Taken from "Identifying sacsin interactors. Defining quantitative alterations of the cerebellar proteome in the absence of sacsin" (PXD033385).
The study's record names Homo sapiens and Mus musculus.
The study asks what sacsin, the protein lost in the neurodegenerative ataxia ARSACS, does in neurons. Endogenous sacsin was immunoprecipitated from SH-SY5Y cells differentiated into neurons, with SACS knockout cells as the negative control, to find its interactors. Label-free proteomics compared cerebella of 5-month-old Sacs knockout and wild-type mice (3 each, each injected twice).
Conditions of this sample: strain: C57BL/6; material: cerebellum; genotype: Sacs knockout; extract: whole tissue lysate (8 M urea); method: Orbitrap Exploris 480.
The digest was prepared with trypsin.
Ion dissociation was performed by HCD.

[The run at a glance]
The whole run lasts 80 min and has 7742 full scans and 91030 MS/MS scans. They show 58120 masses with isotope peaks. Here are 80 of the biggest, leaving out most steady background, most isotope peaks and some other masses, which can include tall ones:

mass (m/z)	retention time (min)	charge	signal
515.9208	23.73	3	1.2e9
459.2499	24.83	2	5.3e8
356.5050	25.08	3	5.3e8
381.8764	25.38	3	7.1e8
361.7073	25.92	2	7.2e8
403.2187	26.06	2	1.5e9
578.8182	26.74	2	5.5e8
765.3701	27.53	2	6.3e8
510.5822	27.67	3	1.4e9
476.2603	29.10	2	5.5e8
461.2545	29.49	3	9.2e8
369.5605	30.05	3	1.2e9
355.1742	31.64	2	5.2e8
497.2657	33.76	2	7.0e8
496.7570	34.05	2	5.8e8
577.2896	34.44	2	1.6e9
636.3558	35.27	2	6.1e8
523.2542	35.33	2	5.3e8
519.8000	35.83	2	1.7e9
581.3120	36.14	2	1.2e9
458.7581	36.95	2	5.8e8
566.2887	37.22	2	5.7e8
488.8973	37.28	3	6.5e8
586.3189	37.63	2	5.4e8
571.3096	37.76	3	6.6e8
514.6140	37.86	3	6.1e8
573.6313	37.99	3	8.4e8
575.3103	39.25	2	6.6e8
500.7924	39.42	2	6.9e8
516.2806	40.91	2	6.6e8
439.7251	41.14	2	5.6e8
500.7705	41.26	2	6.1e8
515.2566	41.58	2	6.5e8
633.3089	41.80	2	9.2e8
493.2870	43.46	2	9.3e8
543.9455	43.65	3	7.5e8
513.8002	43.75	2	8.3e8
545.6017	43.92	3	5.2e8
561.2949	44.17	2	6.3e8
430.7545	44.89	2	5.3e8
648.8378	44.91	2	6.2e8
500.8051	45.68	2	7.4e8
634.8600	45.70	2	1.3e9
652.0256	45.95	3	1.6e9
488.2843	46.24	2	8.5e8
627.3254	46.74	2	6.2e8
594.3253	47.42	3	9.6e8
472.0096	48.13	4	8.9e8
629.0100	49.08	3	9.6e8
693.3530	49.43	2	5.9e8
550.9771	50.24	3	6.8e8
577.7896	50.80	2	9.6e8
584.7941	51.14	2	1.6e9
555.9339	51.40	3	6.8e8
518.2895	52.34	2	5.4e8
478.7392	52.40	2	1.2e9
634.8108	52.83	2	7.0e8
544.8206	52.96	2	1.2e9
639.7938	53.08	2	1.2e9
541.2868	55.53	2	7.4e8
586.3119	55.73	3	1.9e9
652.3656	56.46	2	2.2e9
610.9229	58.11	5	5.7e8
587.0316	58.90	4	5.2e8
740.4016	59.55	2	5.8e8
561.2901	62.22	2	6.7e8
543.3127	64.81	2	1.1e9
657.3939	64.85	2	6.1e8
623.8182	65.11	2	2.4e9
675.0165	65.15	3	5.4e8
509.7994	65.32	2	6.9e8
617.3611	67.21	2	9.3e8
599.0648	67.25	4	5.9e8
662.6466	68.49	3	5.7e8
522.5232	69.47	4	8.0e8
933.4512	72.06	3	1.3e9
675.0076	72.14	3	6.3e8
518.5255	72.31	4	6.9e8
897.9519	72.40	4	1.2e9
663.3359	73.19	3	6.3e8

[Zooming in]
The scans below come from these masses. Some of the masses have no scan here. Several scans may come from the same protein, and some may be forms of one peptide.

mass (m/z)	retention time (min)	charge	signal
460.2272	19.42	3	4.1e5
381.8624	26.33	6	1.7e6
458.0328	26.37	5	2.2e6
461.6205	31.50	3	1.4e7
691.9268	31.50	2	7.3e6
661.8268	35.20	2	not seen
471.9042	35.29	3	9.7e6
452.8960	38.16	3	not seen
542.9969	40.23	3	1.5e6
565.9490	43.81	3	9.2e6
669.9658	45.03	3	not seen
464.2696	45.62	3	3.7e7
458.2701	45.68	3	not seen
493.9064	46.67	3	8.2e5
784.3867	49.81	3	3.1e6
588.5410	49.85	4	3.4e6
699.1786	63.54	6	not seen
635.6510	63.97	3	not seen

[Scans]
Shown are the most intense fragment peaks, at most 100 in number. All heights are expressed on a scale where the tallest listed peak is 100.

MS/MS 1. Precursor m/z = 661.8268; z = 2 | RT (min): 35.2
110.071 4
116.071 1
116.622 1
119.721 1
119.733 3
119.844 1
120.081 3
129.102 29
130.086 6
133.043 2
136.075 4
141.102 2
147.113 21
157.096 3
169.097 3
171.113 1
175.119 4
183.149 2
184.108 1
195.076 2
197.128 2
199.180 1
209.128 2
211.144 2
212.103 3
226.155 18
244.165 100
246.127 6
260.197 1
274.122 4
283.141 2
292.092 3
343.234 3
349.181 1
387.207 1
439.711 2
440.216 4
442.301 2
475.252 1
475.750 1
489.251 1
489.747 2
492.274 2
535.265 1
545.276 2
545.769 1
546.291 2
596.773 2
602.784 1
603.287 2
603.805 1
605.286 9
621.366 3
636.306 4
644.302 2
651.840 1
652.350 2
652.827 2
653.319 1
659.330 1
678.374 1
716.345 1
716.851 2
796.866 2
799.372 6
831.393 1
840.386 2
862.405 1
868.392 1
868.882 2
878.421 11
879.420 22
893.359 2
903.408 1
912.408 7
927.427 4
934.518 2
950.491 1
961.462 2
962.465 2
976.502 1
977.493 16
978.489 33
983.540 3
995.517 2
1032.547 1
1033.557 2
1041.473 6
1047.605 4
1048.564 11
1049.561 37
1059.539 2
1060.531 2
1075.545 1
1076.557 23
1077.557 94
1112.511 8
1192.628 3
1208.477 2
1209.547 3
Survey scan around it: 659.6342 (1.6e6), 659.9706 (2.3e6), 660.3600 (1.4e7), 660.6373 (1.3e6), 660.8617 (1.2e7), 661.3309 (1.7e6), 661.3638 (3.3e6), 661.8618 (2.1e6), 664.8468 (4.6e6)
Assigned peaks: y1+ +R at 175.12; y3+ +SS at 349.18; y4+ +W at 535.27; y5+ +T at 636.31; y6+ +Y at 799.37; y7+ +Q at 927.43; y8+ +N at 1041.47; y9+ +A at 1112.51; y10+ +P at 1209.55; y10++ at 605.29; b2+ +LP at 211.14; y10-NH3++ at 596.77; a2+ at 183.15; parent-H2O++ at 652.83; parent-NH3++ at 653.32; immonium Y at 136.08
Ranked matches:
  LPANQYTWSSR | 90%
Protein: Tripeptidyl-peptidase 2 (Tpp2, Q64514)

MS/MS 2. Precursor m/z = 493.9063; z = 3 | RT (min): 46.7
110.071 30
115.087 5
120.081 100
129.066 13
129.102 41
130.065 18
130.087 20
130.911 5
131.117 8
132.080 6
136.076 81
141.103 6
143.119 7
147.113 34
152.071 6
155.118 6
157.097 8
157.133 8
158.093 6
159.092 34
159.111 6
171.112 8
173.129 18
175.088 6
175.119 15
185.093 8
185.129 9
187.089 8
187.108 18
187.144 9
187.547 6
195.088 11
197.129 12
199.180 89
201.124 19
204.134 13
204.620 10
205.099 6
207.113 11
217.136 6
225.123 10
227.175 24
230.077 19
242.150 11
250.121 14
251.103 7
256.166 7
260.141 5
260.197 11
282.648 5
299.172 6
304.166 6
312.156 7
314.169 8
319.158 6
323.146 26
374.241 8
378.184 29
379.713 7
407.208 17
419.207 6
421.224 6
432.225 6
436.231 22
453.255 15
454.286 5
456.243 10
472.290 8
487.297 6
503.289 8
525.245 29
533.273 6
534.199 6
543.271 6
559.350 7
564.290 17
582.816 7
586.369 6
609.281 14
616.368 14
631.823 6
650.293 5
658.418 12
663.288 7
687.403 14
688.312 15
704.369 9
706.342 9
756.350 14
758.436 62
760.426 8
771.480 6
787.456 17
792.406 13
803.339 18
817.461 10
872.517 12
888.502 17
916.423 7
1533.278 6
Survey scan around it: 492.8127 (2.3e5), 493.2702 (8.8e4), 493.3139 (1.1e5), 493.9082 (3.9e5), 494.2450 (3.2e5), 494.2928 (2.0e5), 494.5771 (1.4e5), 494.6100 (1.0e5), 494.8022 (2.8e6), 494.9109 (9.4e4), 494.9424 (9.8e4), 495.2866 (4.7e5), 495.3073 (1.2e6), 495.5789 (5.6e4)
Assigned peaks: y1+ +K at 147.11; y2+ +C at 250.12; y4+ +GA at 378.18; y5+ +F at 525.25; y6+ +Y at 688.31; y7+ +D at 803.34; y8+ +L at 916.42; b2+ +GH at 195.09; b3+ +Q at 323.15; b4+ +L at 436.23; b5+ +Q at 564.29; b5++ at 282.65; b7+ +LD at 792.41; y1-H2O+ at 129.10; y1-NH3+ at 130.09; b4-NH3+ at 419.21; immonium H at 110.07; immonium F at 120.08; immonium Y at 136.08
Ranked matches:
  GHQLQLDYFGACK | 99%
Protein: SPARC-like protein 1 (Sparcl1, P70663)

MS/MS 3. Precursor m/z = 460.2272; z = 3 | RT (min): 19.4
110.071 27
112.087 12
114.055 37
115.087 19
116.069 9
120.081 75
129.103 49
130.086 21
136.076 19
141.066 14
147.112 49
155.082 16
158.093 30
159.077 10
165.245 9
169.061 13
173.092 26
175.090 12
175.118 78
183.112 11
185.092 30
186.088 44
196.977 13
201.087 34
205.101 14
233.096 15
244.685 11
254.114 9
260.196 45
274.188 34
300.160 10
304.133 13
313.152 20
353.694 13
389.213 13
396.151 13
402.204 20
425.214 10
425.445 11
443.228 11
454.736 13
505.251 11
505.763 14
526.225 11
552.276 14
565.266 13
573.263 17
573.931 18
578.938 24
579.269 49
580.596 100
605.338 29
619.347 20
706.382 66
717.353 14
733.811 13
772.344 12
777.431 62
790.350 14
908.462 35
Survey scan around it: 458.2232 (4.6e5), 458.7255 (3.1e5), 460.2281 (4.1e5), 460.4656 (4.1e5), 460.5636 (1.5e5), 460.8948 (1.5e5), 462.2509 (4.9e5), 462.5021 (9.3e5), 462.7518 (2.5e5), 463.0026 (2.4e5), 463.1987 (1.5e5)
Assigned peaks: y1+ +K at 147.11; y6+ at 605.34; y7+ +T at 706.38; y7++ at 353.69; y8+ +A at 777.43; y8++ at 389.21; y9+ +M at 908.46; y9++ at 454.74; y10++ +T at 505.25; b1+ +(ac)-A at 114.06; b2+ +A at 185.09; y1-H2O+ at 129.10; y1-NH3+ at 130.09; internal ATM at 304.13; immonium R-NH3 at 112.09
Ranked matches:
  (ac)-AANATMATSGSARK | 99%
Protein: Eukaryotic initiation factor 4A-III (Eif4a3, Q91VC3)

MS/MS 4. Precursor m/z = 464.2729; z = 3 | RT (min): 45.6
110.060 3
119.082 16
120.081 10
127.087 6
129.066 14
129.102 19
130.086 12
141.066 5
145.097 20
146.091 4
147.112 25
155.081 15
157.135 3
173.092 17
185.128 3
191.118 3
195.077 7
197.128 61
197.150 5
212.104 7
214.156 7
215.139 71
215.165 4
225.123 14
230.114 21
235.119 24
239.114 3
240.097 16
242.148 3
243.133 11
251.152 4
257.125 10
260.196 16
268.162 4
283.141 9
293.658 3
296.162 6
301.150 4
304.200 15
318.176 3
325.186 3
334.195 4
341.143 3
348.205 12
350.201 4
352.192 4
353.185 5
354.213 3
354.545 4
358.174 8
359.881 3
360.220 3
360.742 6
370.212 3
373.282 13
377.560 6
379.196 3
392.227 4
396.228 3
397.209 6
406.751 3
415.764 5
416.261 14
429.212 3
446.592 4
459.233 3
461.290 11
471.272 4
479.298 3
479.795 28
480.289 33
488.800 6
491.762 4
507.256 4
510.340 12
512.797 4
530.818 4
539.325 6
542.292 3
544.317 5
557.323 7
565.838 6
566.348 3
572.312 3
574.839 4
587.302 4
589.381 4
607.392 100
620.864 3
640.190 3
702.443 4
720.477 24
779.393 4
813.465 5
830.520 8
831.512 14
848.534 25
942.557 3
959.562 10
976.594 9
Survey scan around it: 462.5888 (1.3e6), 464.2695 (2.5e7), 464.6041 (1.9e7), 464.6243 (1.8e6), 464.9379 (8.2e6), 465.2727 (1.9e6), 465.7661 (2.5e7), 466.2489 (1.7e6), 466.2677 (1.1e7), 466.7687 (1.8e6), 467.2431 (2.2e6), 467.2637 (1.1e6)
Assigned peaks: y1+ +K at 147.11; y2+ +L at 260.20; y3+ +L at 373.28; y4+ +H at 510.34; y5+ +P at 607.39; y5++ at 304.20; y6+ +L at 720.48; y6++ at 360.74; y7+ +Q at 848.53; y8+ +Q at 976.59; y8++ at 488.80; y9++ +T at 539.33; y10++ +A at 574.84; b2+ +EL at 243.13; y1-H2O+ at 129.10; y1-NH3+ at 130.09; y7-NH3+ at 831.51; y7-NH3++ at 416.26; y8-NH3+ at 959.56; y8-NH3++ at 480.29; y10-H2O++ at 565.84; b2-H2O+ at 225.12; b3-H2O+ at 296.16; b4-H2O+ at 397.21; a2+ at 215.14; internal AT-CO at 145.10; internal AT-H2O at 155.08; internal LA-CO at 157.14; internal AT at 173.09; internal LA at 185.13; internal TQ-H2O at 212.10; internal QL-CO at 214.16; internal TQ at 230.11; internal PH at 235.12; internal QL at 242.15; internal HL at 251.15; internal QQ at 257.13; internal ATQ-H2O at 283.14; internal ATQ at 301.15; internal LPH at 348.21; internal TQQ at 358.17; internal ATQQ at 429.21; internal LPHL at 461.29
Ranked matches:
  ELATQQLPHLLK | 99%
Protein: Protein S100-A13 (S100a13, P97352)

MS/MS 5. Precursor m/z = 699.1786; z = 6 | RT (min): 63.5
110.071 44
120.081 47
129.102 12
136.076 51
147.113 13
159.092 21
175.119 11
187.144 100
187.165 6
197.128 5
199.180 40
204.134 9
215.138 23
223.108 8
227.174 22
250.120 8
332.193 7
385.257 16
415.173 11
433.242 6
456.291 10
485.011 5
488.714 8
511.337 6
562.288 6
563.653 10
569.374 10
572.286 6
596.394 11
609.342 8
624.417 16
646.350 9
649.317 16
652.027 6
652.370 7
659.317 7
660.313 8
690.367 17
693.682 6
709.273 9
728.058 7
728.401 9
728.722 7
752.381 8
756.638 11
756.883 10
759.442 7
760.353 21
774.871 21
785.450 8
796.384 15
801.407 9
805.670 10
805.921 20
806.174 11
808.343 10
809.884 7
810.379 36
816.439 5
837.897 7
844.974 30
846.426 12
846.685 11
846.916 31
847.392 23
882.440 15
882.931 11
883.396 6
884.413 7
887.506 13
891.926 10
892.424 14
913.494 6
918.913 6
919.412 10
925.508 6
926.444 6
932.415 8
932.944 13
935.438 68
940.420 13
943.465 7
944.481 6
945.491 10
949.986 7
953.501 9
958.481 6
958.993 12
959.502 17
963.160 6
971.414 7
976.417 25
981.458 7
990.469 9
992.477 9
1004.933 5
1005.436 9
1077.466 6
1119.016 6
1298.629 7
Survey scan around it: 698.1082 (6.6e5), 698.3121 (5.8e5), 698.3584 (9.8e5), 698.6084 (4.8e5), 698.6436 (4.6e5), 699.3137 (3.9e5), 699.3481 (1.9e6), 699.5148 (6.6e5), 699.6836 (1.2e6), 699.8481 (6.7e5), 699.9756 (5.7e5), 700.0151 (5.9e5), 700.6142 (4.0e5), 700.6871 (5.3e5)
Assigned peaks: y1+ +R at 175.12; y3+ +PL at 385.26; y4+ +A at 456.29; y5+ +L at 569.37; y7+ +SE at 785.45; y15++ at 844.97; y15+++ at 563.65; y16++ +H at 913.49; y16+++ at 609.34; y17+++ +Q at 652.03; y18+++ +D at 690.37; y19+++ +L at 728.06; b3+ +NYH at 415.17; b5+ +MY at 709.27; b6+ +V at 808.34; b7+ +Y at 971.41; b13++ at 883.40; b14++ +N at 940.42; b15++ +E at 1004.93; b17++ +LD at 1119.02; a2+ at 250.12; immonium H at 110.07; immonium F at 120.08; immonium Y at 136.08; immonium W at 159.09; b15++ iso1 at 1005.44
Ranked matches:
  NYHMYVYPVHWQFNELDQHPADRILTHSELAPLR | 90%
Protein: SPARC-like protein 1 (Sparcl1, P70663)

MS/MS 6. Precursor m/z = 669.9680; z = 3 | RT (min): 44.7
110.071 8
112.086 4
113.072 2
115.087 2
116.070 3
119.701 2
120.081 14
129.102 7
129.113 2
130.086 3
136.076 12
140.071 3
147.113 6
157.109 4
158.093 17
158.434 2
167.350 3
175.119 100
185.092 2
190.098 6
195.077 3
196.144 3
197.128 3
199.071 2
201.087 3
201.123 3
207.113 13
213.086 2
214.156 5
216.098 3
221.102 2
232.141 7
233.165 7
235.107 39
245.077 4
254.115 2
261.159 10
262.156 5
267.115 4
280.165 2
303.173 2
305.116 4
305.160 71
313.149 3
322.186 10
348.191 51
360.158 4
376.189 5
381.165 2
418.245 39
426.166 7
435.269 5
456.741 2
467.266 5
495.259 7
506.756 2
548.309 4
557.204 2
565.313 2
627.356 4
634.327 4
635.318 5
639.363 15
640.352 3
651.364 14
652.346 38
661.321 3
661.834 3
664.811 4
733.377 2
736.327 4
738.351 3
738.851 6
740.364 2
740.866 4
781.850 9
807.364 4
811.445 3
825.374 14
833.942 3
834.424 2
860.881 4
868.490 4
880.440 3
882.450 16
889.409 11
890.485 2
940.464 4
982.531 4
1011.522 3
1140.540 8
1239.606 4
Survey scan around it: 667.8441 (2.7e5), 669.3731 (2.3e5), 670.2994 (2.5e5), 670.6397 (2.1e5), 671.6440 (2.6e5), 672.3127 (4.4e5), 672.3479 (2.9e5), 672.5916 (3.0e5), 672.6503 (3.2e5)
Assigned peaks: y1+ +R at 175.12; y2+ +G at 232.14; y6+ at 736.33; y10++ at 664.81; y11++ +F at 738.35; y12++ +S at 781.85; y13++ +S at 825.37; y14++ +A at 860.88; y15++ +G at 889.41; y1-H2O+ at 157.11; y1-NH3+ at 158.09; y6-NH3++ at 360.16; b2-H2O+ at 213.09; internal GAS at 216.10; internal SFL at 348.19; immonium R-NH3 at 112.09; immonium F at 120.08; immonium R at 129.11; immonium Y at 136.08; y11++ iso1 at 738.85
Ranked matches:
  ETGASSFLC(cam)RYPEYDGR | 99%
Protein: Tripeptidyl-peptidase 2 (Tpp2, Q64514)

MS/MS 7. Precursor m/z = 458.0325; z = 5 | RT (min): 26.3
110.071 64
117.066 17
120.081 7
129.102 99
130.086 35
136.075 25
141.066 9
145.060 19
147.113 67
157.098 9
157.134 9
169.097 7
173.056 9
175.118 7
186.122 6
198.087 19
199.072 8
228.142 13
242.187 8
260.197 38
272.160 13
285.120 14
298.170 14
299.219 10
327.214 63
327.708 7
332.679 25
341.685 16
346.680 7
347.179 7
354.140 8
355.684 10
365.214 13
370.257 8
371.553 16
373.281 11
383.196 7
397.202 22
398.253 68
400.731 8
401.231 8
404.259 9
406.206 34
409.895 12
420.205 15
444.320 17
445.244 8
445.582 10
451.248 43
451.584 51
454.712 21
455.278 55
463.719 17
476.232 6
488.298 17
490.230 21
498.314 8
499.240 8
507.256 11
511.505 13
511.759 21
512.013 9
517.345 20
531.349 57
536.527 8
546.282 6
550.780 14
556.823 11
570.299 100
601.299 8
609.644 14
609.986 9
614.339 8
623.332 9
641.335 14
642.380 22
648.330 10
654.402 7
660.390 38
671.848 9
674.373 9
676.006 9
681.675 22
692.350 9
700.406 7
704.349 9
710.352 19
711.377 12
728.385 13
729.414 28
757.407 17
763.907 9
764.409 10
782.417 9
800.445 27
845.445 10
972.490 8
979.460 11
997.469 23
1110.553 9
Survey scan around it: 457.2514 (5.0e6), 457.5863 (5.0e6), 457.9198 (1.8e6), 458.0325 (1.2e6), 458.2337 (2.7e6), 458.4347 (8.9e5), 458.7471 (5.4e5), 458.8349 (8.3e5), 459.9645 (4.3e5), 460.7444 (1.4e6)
Assigned peaks: y1+ +K at 147.11; y3+ +TR at 404.26; y4+ +L at 517.35; y5+ +H at 654.40; y5++ at 327.71; y8++ +HAL at 488.30; y9++ +H at 556.82; y9+++ at 371.55; y10++ +D at 614.34; y10+++ at 409.90; y11++ +D at 671.85; y12++ +L at 728.39; y13++ +A at 763.91; y14++ +Y at 845.45; y15+++ +H at 609.64; y17+++ +TD at 681.68; b2+ +SG at 145.06; y1-H2O+ at 129.10; y1-NH3+ at 130.09; b9-H2O++ at 463.72; a2+ at 117.07; internal TDH at 354.14; immonium H at 110.07; immonium Y at 136.08; y13++ iso1 at 764.41
Ranked matches:
  SGVTDHYALDDHHALHLTRK | 99%
Protein: Methylcrotonoyl-CoA carboxylase beta chain, mitochondrial (Mccc2, Q3ULD5)

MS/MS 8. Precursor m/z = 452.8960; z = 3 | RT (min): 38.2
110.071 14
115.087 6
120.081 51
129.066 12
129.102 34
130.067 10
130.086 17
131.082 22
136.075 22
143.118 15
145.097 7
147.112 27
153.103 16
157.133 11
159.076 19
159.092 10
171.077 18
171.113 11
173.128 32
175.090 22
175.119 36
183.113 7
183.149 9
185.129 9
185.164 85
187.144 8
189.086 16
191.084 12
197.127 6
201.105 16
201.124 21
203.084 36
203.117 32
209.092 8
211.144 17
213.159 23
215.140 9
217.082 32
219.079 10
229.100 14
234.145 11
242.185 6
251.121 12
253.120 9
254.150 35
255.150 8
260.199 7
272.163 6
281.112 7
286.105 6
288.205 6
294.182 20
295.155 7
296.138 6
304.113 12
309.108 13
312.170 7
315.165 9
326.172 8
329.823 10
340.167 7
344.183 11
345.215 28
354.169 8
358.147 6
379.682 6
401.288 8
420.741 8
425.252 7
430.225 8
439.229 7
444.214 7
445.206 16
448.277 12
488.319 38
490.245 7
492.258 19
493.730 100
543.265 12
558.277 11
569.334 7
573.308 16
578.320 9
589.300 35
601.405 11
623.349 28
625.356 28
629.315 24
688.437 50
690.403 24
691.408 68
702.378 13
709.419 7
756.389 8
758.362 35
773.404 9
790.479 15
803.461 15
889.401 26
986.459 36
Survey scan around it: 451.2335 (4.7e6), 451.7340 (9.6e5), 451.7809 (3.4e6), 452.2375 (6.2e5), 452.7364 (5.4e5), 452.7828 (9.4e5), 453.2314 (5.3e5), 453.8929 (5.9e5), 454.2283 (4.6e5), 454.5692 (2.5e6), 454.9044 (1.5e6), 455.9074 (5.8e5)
Assigned peaks: y1+ +R at 175.12; y4+ +CIT at 492.26; y5+ +H at 629.32; y5++ at 315.17; y6+ +E at 758.36; y6++ at 379.68; y7+ +M at 889.40; y7++ at 445.21; y8+ +P at 986.46; y8++ at 493.73; y9++ +V at 543.27; b2+ +AS at 159.08; b3+ +L at 272.16; b3-H2O+ at 254.15; a2+ at 131.08; immonium H at 110.07
Ranked matches:
  ASLVPMEHCITR | 99%
Protein: SPARC-like protein 1 (Sparcl1, P70663)

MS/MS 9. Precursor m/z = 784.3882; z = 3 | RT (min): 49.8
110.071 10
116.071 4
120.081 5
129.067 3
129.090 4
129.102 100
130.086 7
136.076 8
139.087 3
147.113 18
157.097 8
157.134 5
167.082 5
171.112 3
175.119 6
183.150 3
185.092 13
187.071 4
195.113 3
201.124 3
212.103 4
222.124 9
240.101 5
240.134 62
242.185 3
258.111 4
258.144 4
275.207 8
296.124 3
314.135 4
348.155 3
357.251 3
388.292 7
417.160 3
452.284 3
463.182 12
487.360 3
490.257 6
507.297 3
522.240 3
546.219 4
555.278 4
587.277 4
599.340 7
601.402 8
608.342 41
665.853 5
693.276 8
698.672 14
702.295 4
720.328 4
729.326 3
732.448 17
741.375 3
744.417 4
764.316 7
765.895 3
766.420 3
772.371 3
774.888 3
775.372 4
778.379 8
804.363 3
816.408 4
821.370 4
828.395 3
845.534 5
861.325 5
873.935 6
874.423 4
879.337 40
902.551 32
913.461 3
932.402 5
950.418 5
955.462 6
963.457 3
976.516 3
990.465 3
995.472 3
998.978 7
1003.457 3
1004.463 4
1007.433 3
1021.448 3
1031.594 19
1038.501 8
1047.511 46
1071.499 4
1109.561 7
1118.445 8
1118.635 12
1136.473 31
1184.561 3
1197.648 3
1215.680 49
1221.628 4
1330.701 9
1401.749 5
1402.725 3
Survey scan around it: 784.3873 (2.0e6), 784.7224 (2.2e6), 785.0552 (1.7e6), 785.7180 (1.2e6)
Assigned peaks: y1+ +K at 147.11; y2+ +K at 275.21; y3+ +L at 388.29; y4+ +V at 487.36; y5+ +N at 601.40; y6+ +M at 732.45; y7+ +L at 845.53; y8+ +G at 902.55; y9+ +E at 1031.59; y10+ +S at 1118.64; y11+ +P at 1215.68; y11++ at 608.34; y12+ +D at 1330.70; y12++ at 665.85; y13+ +A at 1401.75; y14++ +E at 765.90; y15++ +T at 816.41; y16++ +D at 873.94; y17++ +Y at 955.46; y18++ +S at 998.98; y19++ +P at 1047.51; y19+++ at 698.67; y20+++ +K at 741.38; b2+ +EK at 258.14; b6+ at 720.33; b7+ +T at 821.37; b8+ +E at 950.42; b9+ +A at 1021.45; b10+ +D at 1136.47; y1-H2O+ at 129.10; y1-NH3+ at 130.09; y9-H2O++ at 507.30; y11-H2O+ at 1197.65; y11-H2O++ at 599.34; y18-NH3++ at 990.47; y19-H2O++ at 1038.50; b2-H2O+ at 240.13; b5-H2O+ at 587.28; b8-H2O+ at 932.40; b10-H2O+ at 1118.45; parent-H2O+++ at 778.38; internal PS-CO at 157.10; internal PS-H2O at 167.08; internal GL at 171.11; internal PS at 185.09; internal AD at 187.07; internal LK at 242.19; internal PSE-H2O at 296.12; internal PSE at 314.14; internal PSY at 348.16; internal DTEA at 417.16; internal PSYD at 463.18; internal PSYDTE at 693.28; immonium Y at 136.08
Ranked matches:
  EKPSYDTEADPSEGLMNVLKK | 99%
Protein: Calcyclin-binding protein (Cacybp, Q9CXW3)

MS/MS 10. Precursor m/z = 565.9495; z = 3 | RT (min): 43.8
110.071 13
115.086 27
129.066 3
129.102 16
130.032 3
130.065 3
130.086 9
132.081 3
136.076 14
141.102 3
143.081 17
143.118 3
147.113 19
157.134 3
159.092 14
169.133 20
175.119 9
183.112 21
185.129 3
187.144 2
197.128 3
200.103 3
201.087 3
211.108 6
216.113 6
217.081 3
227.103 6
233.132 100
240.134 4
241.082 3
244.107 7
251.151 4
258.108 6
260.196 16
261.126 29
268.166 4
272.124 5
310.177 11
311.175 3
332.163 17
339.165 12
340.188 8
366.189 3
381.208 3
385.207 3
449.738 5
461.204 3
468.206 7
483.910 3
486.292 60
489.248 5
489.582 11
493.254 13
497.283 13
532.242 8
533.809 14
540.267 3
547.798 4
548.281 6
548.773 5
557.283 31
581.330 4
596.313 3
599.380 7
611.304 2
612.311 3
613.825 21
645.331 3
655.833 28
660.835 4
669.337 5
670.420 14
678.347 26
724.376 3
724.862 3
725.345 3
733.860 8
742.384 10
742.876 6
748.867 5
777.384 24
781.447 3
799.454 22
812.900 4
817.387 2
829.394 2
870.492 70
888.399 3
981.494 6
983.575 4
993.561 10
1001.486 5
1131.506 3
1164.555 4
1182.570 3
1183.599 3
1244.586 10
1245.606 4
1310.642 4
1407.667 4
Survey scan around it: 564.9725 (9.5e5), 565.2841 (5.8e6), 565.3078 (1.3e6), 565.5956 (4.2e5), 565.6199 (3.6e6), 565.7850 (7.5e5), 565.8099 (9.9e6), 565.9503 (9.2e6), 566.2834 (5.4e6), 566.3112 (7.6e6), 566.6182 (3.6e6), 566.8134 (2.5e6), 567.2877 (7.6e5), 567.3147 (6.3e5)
Assigned peaks: y1+ +K at 147.11; y2+ +Y at 310.18; y8+ at 981.49; y9++ +L at 547.80; y10++ +E at 612.31; y11+ +S at 1310.64; y11++ at 655.83; y12++ +W at 748.87; y13++ +G at 777.38; y14++ +A at 812.90; b2+ +AA at 143.08; b3+ +G at 200.10; y1-H2O+ at 129.10; y1-NH3+ at 130.09; a2+ at 115.09; immonium Y at 136.08; immonium W at 159.09
Ranked matches:
  AAGWSELSERDAIYK | 99%
Protein: Pterin-4-alpha-carbinolamine dehydratase 2 (Pcbd2, Q9CZL5)
Looks chimeric with: M(ox)IAEAIPELK/2 at m/z 565.81, with y2+ at 260.20; b2+ at 261.13; b3+ at 332.16; b4+ at 461.20; y4+ at 486.29; b5+ at 532.24; y5+ at 599.38; b6+ at 645.33; b7+ at 742.38; y7+ at 799.45; y8+ at 870.49; y9+ at 983.58

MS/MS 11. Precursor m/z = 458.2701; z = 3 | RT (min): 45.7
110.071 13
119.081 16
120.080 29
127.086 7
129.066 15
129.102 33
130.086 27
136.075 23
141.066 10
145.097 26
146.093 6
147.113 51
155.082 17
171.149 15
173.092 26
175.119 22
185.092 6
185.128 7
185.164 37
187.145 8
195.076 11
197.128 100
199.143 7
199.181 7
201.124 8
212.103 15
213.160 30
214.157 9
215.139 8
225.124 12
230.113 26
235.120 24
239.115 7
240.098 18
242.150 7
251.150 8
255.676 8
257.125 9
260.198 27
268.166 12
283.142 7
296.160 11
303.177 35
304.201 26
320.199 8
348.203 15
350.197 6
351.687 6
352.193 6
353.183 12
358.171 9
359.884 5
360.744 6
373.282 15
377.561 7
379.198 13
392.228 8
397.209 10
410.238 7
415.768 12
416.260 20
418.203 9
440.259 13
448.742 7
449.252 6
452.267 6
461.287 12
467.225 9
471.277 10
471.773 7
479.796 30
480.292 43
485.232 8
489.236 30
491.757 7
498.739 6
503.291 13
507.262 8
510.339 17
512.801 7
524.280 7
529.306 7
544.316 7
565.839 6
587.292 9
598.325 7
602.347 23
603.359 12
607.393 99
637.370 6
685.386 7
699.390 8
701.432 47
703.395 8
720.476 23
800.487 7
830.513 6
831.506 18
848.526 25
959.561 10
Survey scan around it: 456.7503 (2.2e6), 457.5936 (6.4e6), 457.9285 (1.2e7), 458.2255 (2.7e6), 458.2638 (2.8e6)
Assigned peaks: none made
Ranked matches: no confident match

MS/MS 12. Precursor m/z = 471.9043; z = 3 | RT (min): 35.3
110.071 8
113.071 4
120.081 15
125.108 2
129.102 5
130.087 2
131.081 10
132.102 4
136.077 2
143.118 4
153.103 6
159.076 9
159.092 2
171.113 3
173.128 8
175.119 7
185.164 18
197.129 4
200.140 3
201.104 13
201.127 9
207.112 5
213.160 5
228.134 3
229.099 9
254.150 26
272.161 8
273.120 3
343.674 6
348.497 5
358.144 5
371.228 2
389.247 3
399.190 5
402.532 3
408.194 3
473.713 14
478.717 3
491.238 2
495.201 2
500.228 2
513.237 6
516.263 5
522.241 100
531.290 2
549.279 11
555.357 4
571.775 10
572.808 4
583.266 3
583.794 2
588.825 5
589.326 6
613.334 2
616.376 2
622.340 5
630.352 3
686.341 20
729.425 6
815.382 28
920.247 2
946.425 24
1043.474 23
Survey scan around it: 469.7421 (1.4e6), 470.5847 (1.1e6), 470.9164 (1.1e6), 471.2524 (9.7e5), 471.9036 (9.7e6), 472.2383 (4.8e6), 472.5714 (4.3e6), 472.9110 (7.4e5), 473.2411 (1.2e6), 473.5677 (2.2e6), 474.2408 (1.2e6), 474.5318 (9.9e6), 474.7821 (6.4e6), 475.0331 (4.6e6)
Compared with scan 8, this peptide measures about 57.02 Da heavier. Shared peaks include that scan's b2+, b3+ and y1+. Moved by the same mass, divided by the ion's charge: scan 8's y4+ to 549.28, y5+ to 686.34, y5++ to 343.67, y6+ to 815.38, y6++ to 408.19.
Assigned peaks: y1+ +R at 175.12; y3+ +IT at 389.25; y4+ +C(cam) at 549.28; y5+ +H at 686.34; y5++ at 343.67; y6+ +E at 815.38; y6++ at 408.19; y7+ +M at 946.43; y7++ at 473.71; y8+ +P at 1043.47; y8++ at 522.24; y9++ +V at 571.78; b2+ +AS at 159.08; b3+ +L at 272.16; b4+ +V at 371.23; b9++ at 513.24; y6-H2O++ at 399.19; b3-H2O+ at 254.15; a2+ at 131.08; internal LV-CO at 185.16; internal VP at 197.13; internal PM-CO at 201.10; internal LV at 213.16; internal PM at 229.10; internal PME at 358.14; internal PMEH at 495.20; immonium H at 110.07
Ranked matches:
  ASLVPMEHC(cam)ITR | 99%
Protein: SPARC-like protein 1 (Sparcl1, P70663)

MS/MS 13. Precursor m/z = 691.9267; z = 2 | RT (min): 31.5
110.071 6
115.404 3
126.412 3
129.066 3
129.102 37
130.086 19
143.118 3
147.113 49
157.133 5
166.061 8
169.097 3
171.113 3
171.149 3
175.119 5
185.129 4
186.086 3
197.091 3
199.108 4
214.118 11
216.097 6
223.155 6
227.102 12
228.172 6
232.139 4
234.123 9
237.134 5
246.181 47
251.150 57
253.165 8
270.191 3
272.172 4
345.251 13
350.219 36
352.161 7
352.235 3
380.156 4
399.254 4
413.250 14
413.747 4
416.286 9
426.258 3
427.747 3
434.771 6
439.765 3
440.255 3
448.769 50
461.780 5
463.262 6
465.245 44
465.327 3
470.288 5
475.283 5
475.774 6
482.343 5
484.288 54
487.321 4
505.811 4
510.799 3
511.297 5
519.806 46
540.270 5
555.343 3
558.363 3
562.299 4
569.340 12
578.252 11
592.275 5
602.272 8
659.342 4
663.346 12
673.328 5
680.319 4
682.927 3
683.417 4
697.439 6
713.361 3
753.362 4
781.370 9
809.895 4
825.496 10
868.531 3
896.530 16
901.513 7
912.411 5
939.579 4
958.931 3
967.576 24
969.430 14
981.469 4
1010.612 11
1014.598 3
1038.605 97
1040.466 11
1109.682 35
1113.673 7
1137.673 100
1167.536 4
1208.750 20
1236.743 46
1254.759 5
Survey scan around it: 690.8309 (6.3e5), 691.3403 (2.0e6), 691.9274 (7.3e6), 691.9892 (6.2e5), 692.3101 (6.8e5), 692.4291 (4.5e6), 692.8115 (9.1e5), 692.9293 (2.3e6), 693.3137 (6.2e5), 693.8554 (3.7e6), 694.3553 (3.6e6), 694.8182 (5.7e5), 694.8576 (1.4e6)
Assigned peaks: y1+ +K at 147.11; y2+ +V at 246.18; y3+ +V at 345.25; y4+ +A at 416.29; y5+ +A at 487.32; y6+ +A at 558.36; y9+ +SQQ at 901.51; y10+ +L at 1014.60; y11+ +V at 1113.67; b2+ +IR at 270.19; b4+ +VL at 482.34; b6+ +SQ at 697.44; b7+ +Q at 825.50; b7++ at 413.25; b8+ +A at 896.53; b8++ at 448.77; b9+ +A at 967.58; b9++ at 484.29; b10+ +A at 1038.61; b10++ at 519.81; b11+ +V at 1137.67; b11++ at 569.34; b12+ +V at 1236.74; y1-H2O+ at 129.10; y1-NH3+ at 130.09; y2-H2O+ at 228.17; b2-NH3+ at 253.17; b3-NH3+ at 352.24; b8-H2O++ at 439.77; b8-NH3++ at 440.26; b9-H2O++ at 475.28; b9-NH3++ at 475.77; b10-H2O++ at 510.80; b10-NH3++ at 511.30; a8+ at 868.53; a9+ at 939.58; a10+ at 1010.61; a11+ at 1109.68; a12+ at 1208.75; parent-H2O++ at 682.93; parent-NH3++ at 683.42; internal AV-CO at 143.12; internal AV at 171.11; internal AAA at 214.12
Ranked matches:
  IRVLSQQAAAVVK | 99%
Protein: Adenylosuccinate lyase (Adsl, P54822)
Looks chimeric with: GASQAGMTGYGMPR/2 at m/z 692.31, with b2+ at 129.07; y1+ at 175.12; b3+ at 216.10; y2+ at 272.17; y6+ at 680.32; y7+ at 781.37; y8+ at 912.41; y9+ at 969.43; y10+ at 1040.47

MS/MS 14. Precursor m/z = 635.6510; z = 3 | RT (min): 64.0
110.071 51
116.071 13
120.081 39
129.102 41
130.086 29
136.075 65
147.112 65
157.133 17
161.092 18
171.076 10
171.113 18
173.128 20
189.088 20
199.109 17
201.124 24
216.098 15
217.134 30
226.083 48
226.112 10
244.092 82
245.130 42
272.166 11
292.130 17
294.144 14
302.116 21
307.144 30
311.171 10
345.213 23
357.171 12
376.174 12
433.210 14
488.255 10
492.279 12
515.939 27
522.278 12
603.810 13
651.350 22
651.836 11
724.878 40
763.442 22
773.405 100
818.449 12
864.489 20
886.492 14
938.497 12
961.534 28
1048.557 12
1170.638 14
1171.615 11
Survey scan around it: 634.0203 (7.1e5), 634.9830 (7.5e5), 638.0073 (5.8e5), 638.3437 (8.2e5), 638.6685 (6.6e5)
Assigned peaks: y1+ +K at 147.11; y3+ +PT at 345.21; y4+ +F at 492.28; y7+ +TGL at 763.44; y8+ +T at 864.49; y9+ +P at 961.53; y10+ +S at 1048.56; b2+ +ST at 189.09; b4+ +ML at 433.21; y1-H2O+ at 129.10; y1-NH3+ at 130.09; y2-NH3++ at 116.07; b2-H2O+ at 171.08; b3-H2O+ at 302.12; a2+ at 161.09; a3+ at 292.13; internal MLM at 376.17; immonium F at 120.08; immonium Y at 136.08
Ranked matches:
  STMLMYQSPTTGLFPTK picked at isotope +2 | 99%
Protein: Phosphorylase b kinase regulatory subunit beta (Phkb, Q7TSH2)

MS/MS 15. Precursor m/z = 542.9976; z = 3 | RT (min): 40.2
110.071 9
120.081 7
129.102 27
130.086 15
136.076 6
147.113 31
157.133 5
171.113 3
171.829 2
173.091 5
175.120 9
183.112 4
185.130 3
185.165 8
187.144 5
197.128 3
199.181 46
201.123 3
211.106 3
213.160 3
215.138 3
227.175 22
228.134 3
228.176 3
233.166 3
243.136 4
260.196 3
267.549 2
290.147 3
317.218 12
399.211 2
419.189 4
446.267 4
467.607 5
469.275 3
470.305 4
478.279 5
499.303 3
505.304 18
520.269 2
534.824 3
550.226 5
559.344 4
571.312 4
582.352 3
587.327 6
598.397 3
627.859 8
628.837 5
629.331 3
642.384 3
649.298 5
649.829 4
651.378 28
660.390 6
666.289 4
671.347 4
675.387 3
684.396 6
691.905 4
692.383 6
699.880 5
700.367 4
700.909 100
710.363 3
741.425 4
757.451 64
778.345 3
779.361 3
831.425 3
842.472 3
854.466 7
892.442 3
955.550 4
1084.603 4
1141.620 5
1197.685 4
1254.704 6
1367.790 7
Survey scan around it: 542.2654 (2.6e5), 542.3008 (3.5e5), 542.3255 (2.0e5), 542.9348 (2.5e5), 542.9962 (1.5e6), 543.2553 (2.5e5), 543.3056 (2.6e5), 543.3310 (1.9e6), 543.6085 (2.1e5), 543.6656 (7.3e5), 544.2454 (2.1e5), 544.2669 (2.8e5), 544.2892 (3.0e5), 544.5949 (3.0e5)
Assigned peaks: y1+ +K at 147.11; y2+ +I at 260.20; y3+ +G at 317.22; y5+ +LE at 559.34; y6+ +T at 660.39; y10++ at 587.33; y11++ +K at 651.38; y12++ +V at 700.91; y12+++ at 467.61; y13++ +L at 757.45; y13+++ at 505.30; b2+ +IL at 227.18; b9++ at 534.82; b12+ +LEG at 1367.79; b12++ at 684.40; y1-H2O+ at 129.10; y1-NH3+ at 130.09; y6-H2O+ at 642.38; y12-H2O++ at 691.91; b12-H2O++ at 675.39; a2+ at 199.18; internal GI at 171.11; internal LV-CO at 185.17; internal LT-CO at 187.14; internal LT-H2O at 197.13; internal LV at 213.16; internal LT at 215.14; internal EL at 243.14
Ranked matches:
  ILVKRDELTLEGIK | 99%
Protein: Eukaryotic initiation factor 4A-III (Eif4a3, Q91VC3)

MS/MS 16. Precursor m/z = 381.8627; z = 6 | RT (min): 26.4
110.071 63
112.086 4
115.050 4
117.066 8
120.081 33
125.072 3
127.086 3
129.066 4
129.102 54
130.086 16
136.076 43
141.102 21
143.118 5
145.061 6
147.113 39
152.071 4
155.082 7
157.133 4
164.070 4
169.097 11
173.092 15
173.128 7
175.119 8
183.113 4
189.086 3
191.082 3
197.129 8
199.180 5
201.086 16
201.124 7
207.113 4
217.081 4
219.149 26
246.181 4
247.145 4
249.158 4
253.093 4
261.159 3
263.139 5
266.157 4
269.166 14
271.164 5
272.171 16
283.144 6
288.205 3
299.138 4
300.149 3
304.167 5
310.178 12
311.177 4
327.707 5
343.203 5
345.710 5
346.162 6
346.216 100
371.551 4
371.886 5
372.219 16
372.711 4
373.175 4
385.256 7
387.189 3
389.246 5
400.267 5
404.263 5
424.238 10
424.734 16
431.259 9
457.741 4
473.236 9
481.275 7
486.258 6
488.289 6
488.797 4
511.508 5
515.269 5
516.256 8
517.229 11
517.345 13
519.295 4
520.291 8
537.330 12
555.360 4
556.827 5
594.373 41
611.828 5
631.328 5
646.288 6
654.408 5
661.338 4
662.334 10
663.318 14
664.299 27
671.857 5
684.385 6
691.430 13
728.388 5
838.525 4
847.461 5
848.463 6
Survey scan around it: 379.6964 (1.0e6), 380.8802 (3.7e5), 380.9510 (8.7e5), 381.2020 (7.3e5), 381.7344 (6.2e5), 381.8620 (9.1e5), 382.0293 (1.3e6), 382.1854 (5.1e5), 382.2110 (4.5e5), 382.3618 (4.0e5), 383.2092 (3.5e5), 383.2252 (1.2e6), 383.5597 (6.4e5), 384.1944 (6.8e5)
The same neutral mass as scan 7, at another charge and at about the same time. Recurring here: scan 7's y4+, y5+, y5++, y8++, y9++, y9+++, y11++ and y12++.
Assigned peaks: y1+ +K at 147.11; y3+ +TR at 404.26; y4+ +L at 517.35; y5+ +H at 654.41; y5++ at 327.71; y7+ +AL at 838.53; y8++ +H at 488.29; y9++ +H at 556.83; y9+++ at 371.55; y11++ +DD at 671.86; y12++ +L at 728.39; b2+ +SG at 145.06; b6++ at 299.14; y1-H2O+ at 129.10; y1-NH3+ at 130.09; a2+ at 117.07; internal HHA at 346.16; immonium H at 110.07; immonium R-NH3 at 112.09; immonium Y at 136.08; y9+++ iso1 at 371.89
Ranked matches:
  SGVTDHYALDDHHALHLTRK | 99%
Protein: Methylcrotonoyl-CoA carboxylase beta chain, mitochondrial (Mccc2, Q3ULD5)

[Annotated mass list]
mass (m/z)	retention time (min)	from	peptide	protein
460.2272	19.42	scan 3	(ac)-AANATMATSGSARK	Eif4a3
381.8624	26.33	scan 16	SGVTDHYALDDHHALHLTRK	Mccc2
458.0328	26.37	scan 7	SGVTDHYALDDHHALHLTRK	Mccc2
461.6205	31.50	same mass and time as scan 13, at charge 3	IRVLSQQAAAVVK	Adsl
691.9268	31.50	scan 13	IRVLSQQAAAVVK	Adsl
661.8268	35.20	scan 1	LPANQYTWSSR	Tpp2
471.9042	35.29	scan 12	ASLVPMEHC(cam)ITR	Sparcl1
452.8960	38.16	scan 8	ASLVPMEHCITR	Sparcl1
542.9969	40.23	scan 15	ILVKRDELTLEGIK	Eif4a3
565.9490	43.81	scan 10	AAGWSELSERDAIYK	Pcbd2
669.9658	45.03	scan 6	ETGASSFLC(cam)RYPEYDGR	Tpp2
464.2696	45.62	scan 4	ELATQQLPHLLK	S100a13
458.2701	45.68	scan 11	no label	-
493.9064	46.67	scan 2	GHQLQLDYFGACK	Sparcl1
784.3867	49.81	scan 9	EKPSYDTEADPSEGLMNVLKK	Cacybp
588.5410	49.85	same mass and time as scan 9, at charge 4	EKPSYDTEADPSEGLMNVLKK	Cacybp
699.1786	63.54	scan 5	NYHMYVYPVHWQFNELDQHPADRILTHSELAPLR	Sparcl1
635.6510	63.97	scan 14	STMLMYQSPTTGLFPTK picked at isotope +2	Phkb

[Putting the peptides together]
- Scans 1 and 6: 2 peptides of Tripeptidyl-peptidase 2 (Tpp2, Q64514). These scans cover residues 20-36 and 402-412 of its 1262 residues.
- Scans 2, 5, 8 and 12: 3 peptides of SPARC-like protein 1 (Sparcl1, P70663). These scans cover residues 484-496 and 570-615 of its 650 residues.
- Scans 3 and 15: 2 peptides of Eukaryotic initiation factor 4A-III (Eif4a3, Q91VC3). These scans cover residues 2-15 and 239-252 of its 411 residues.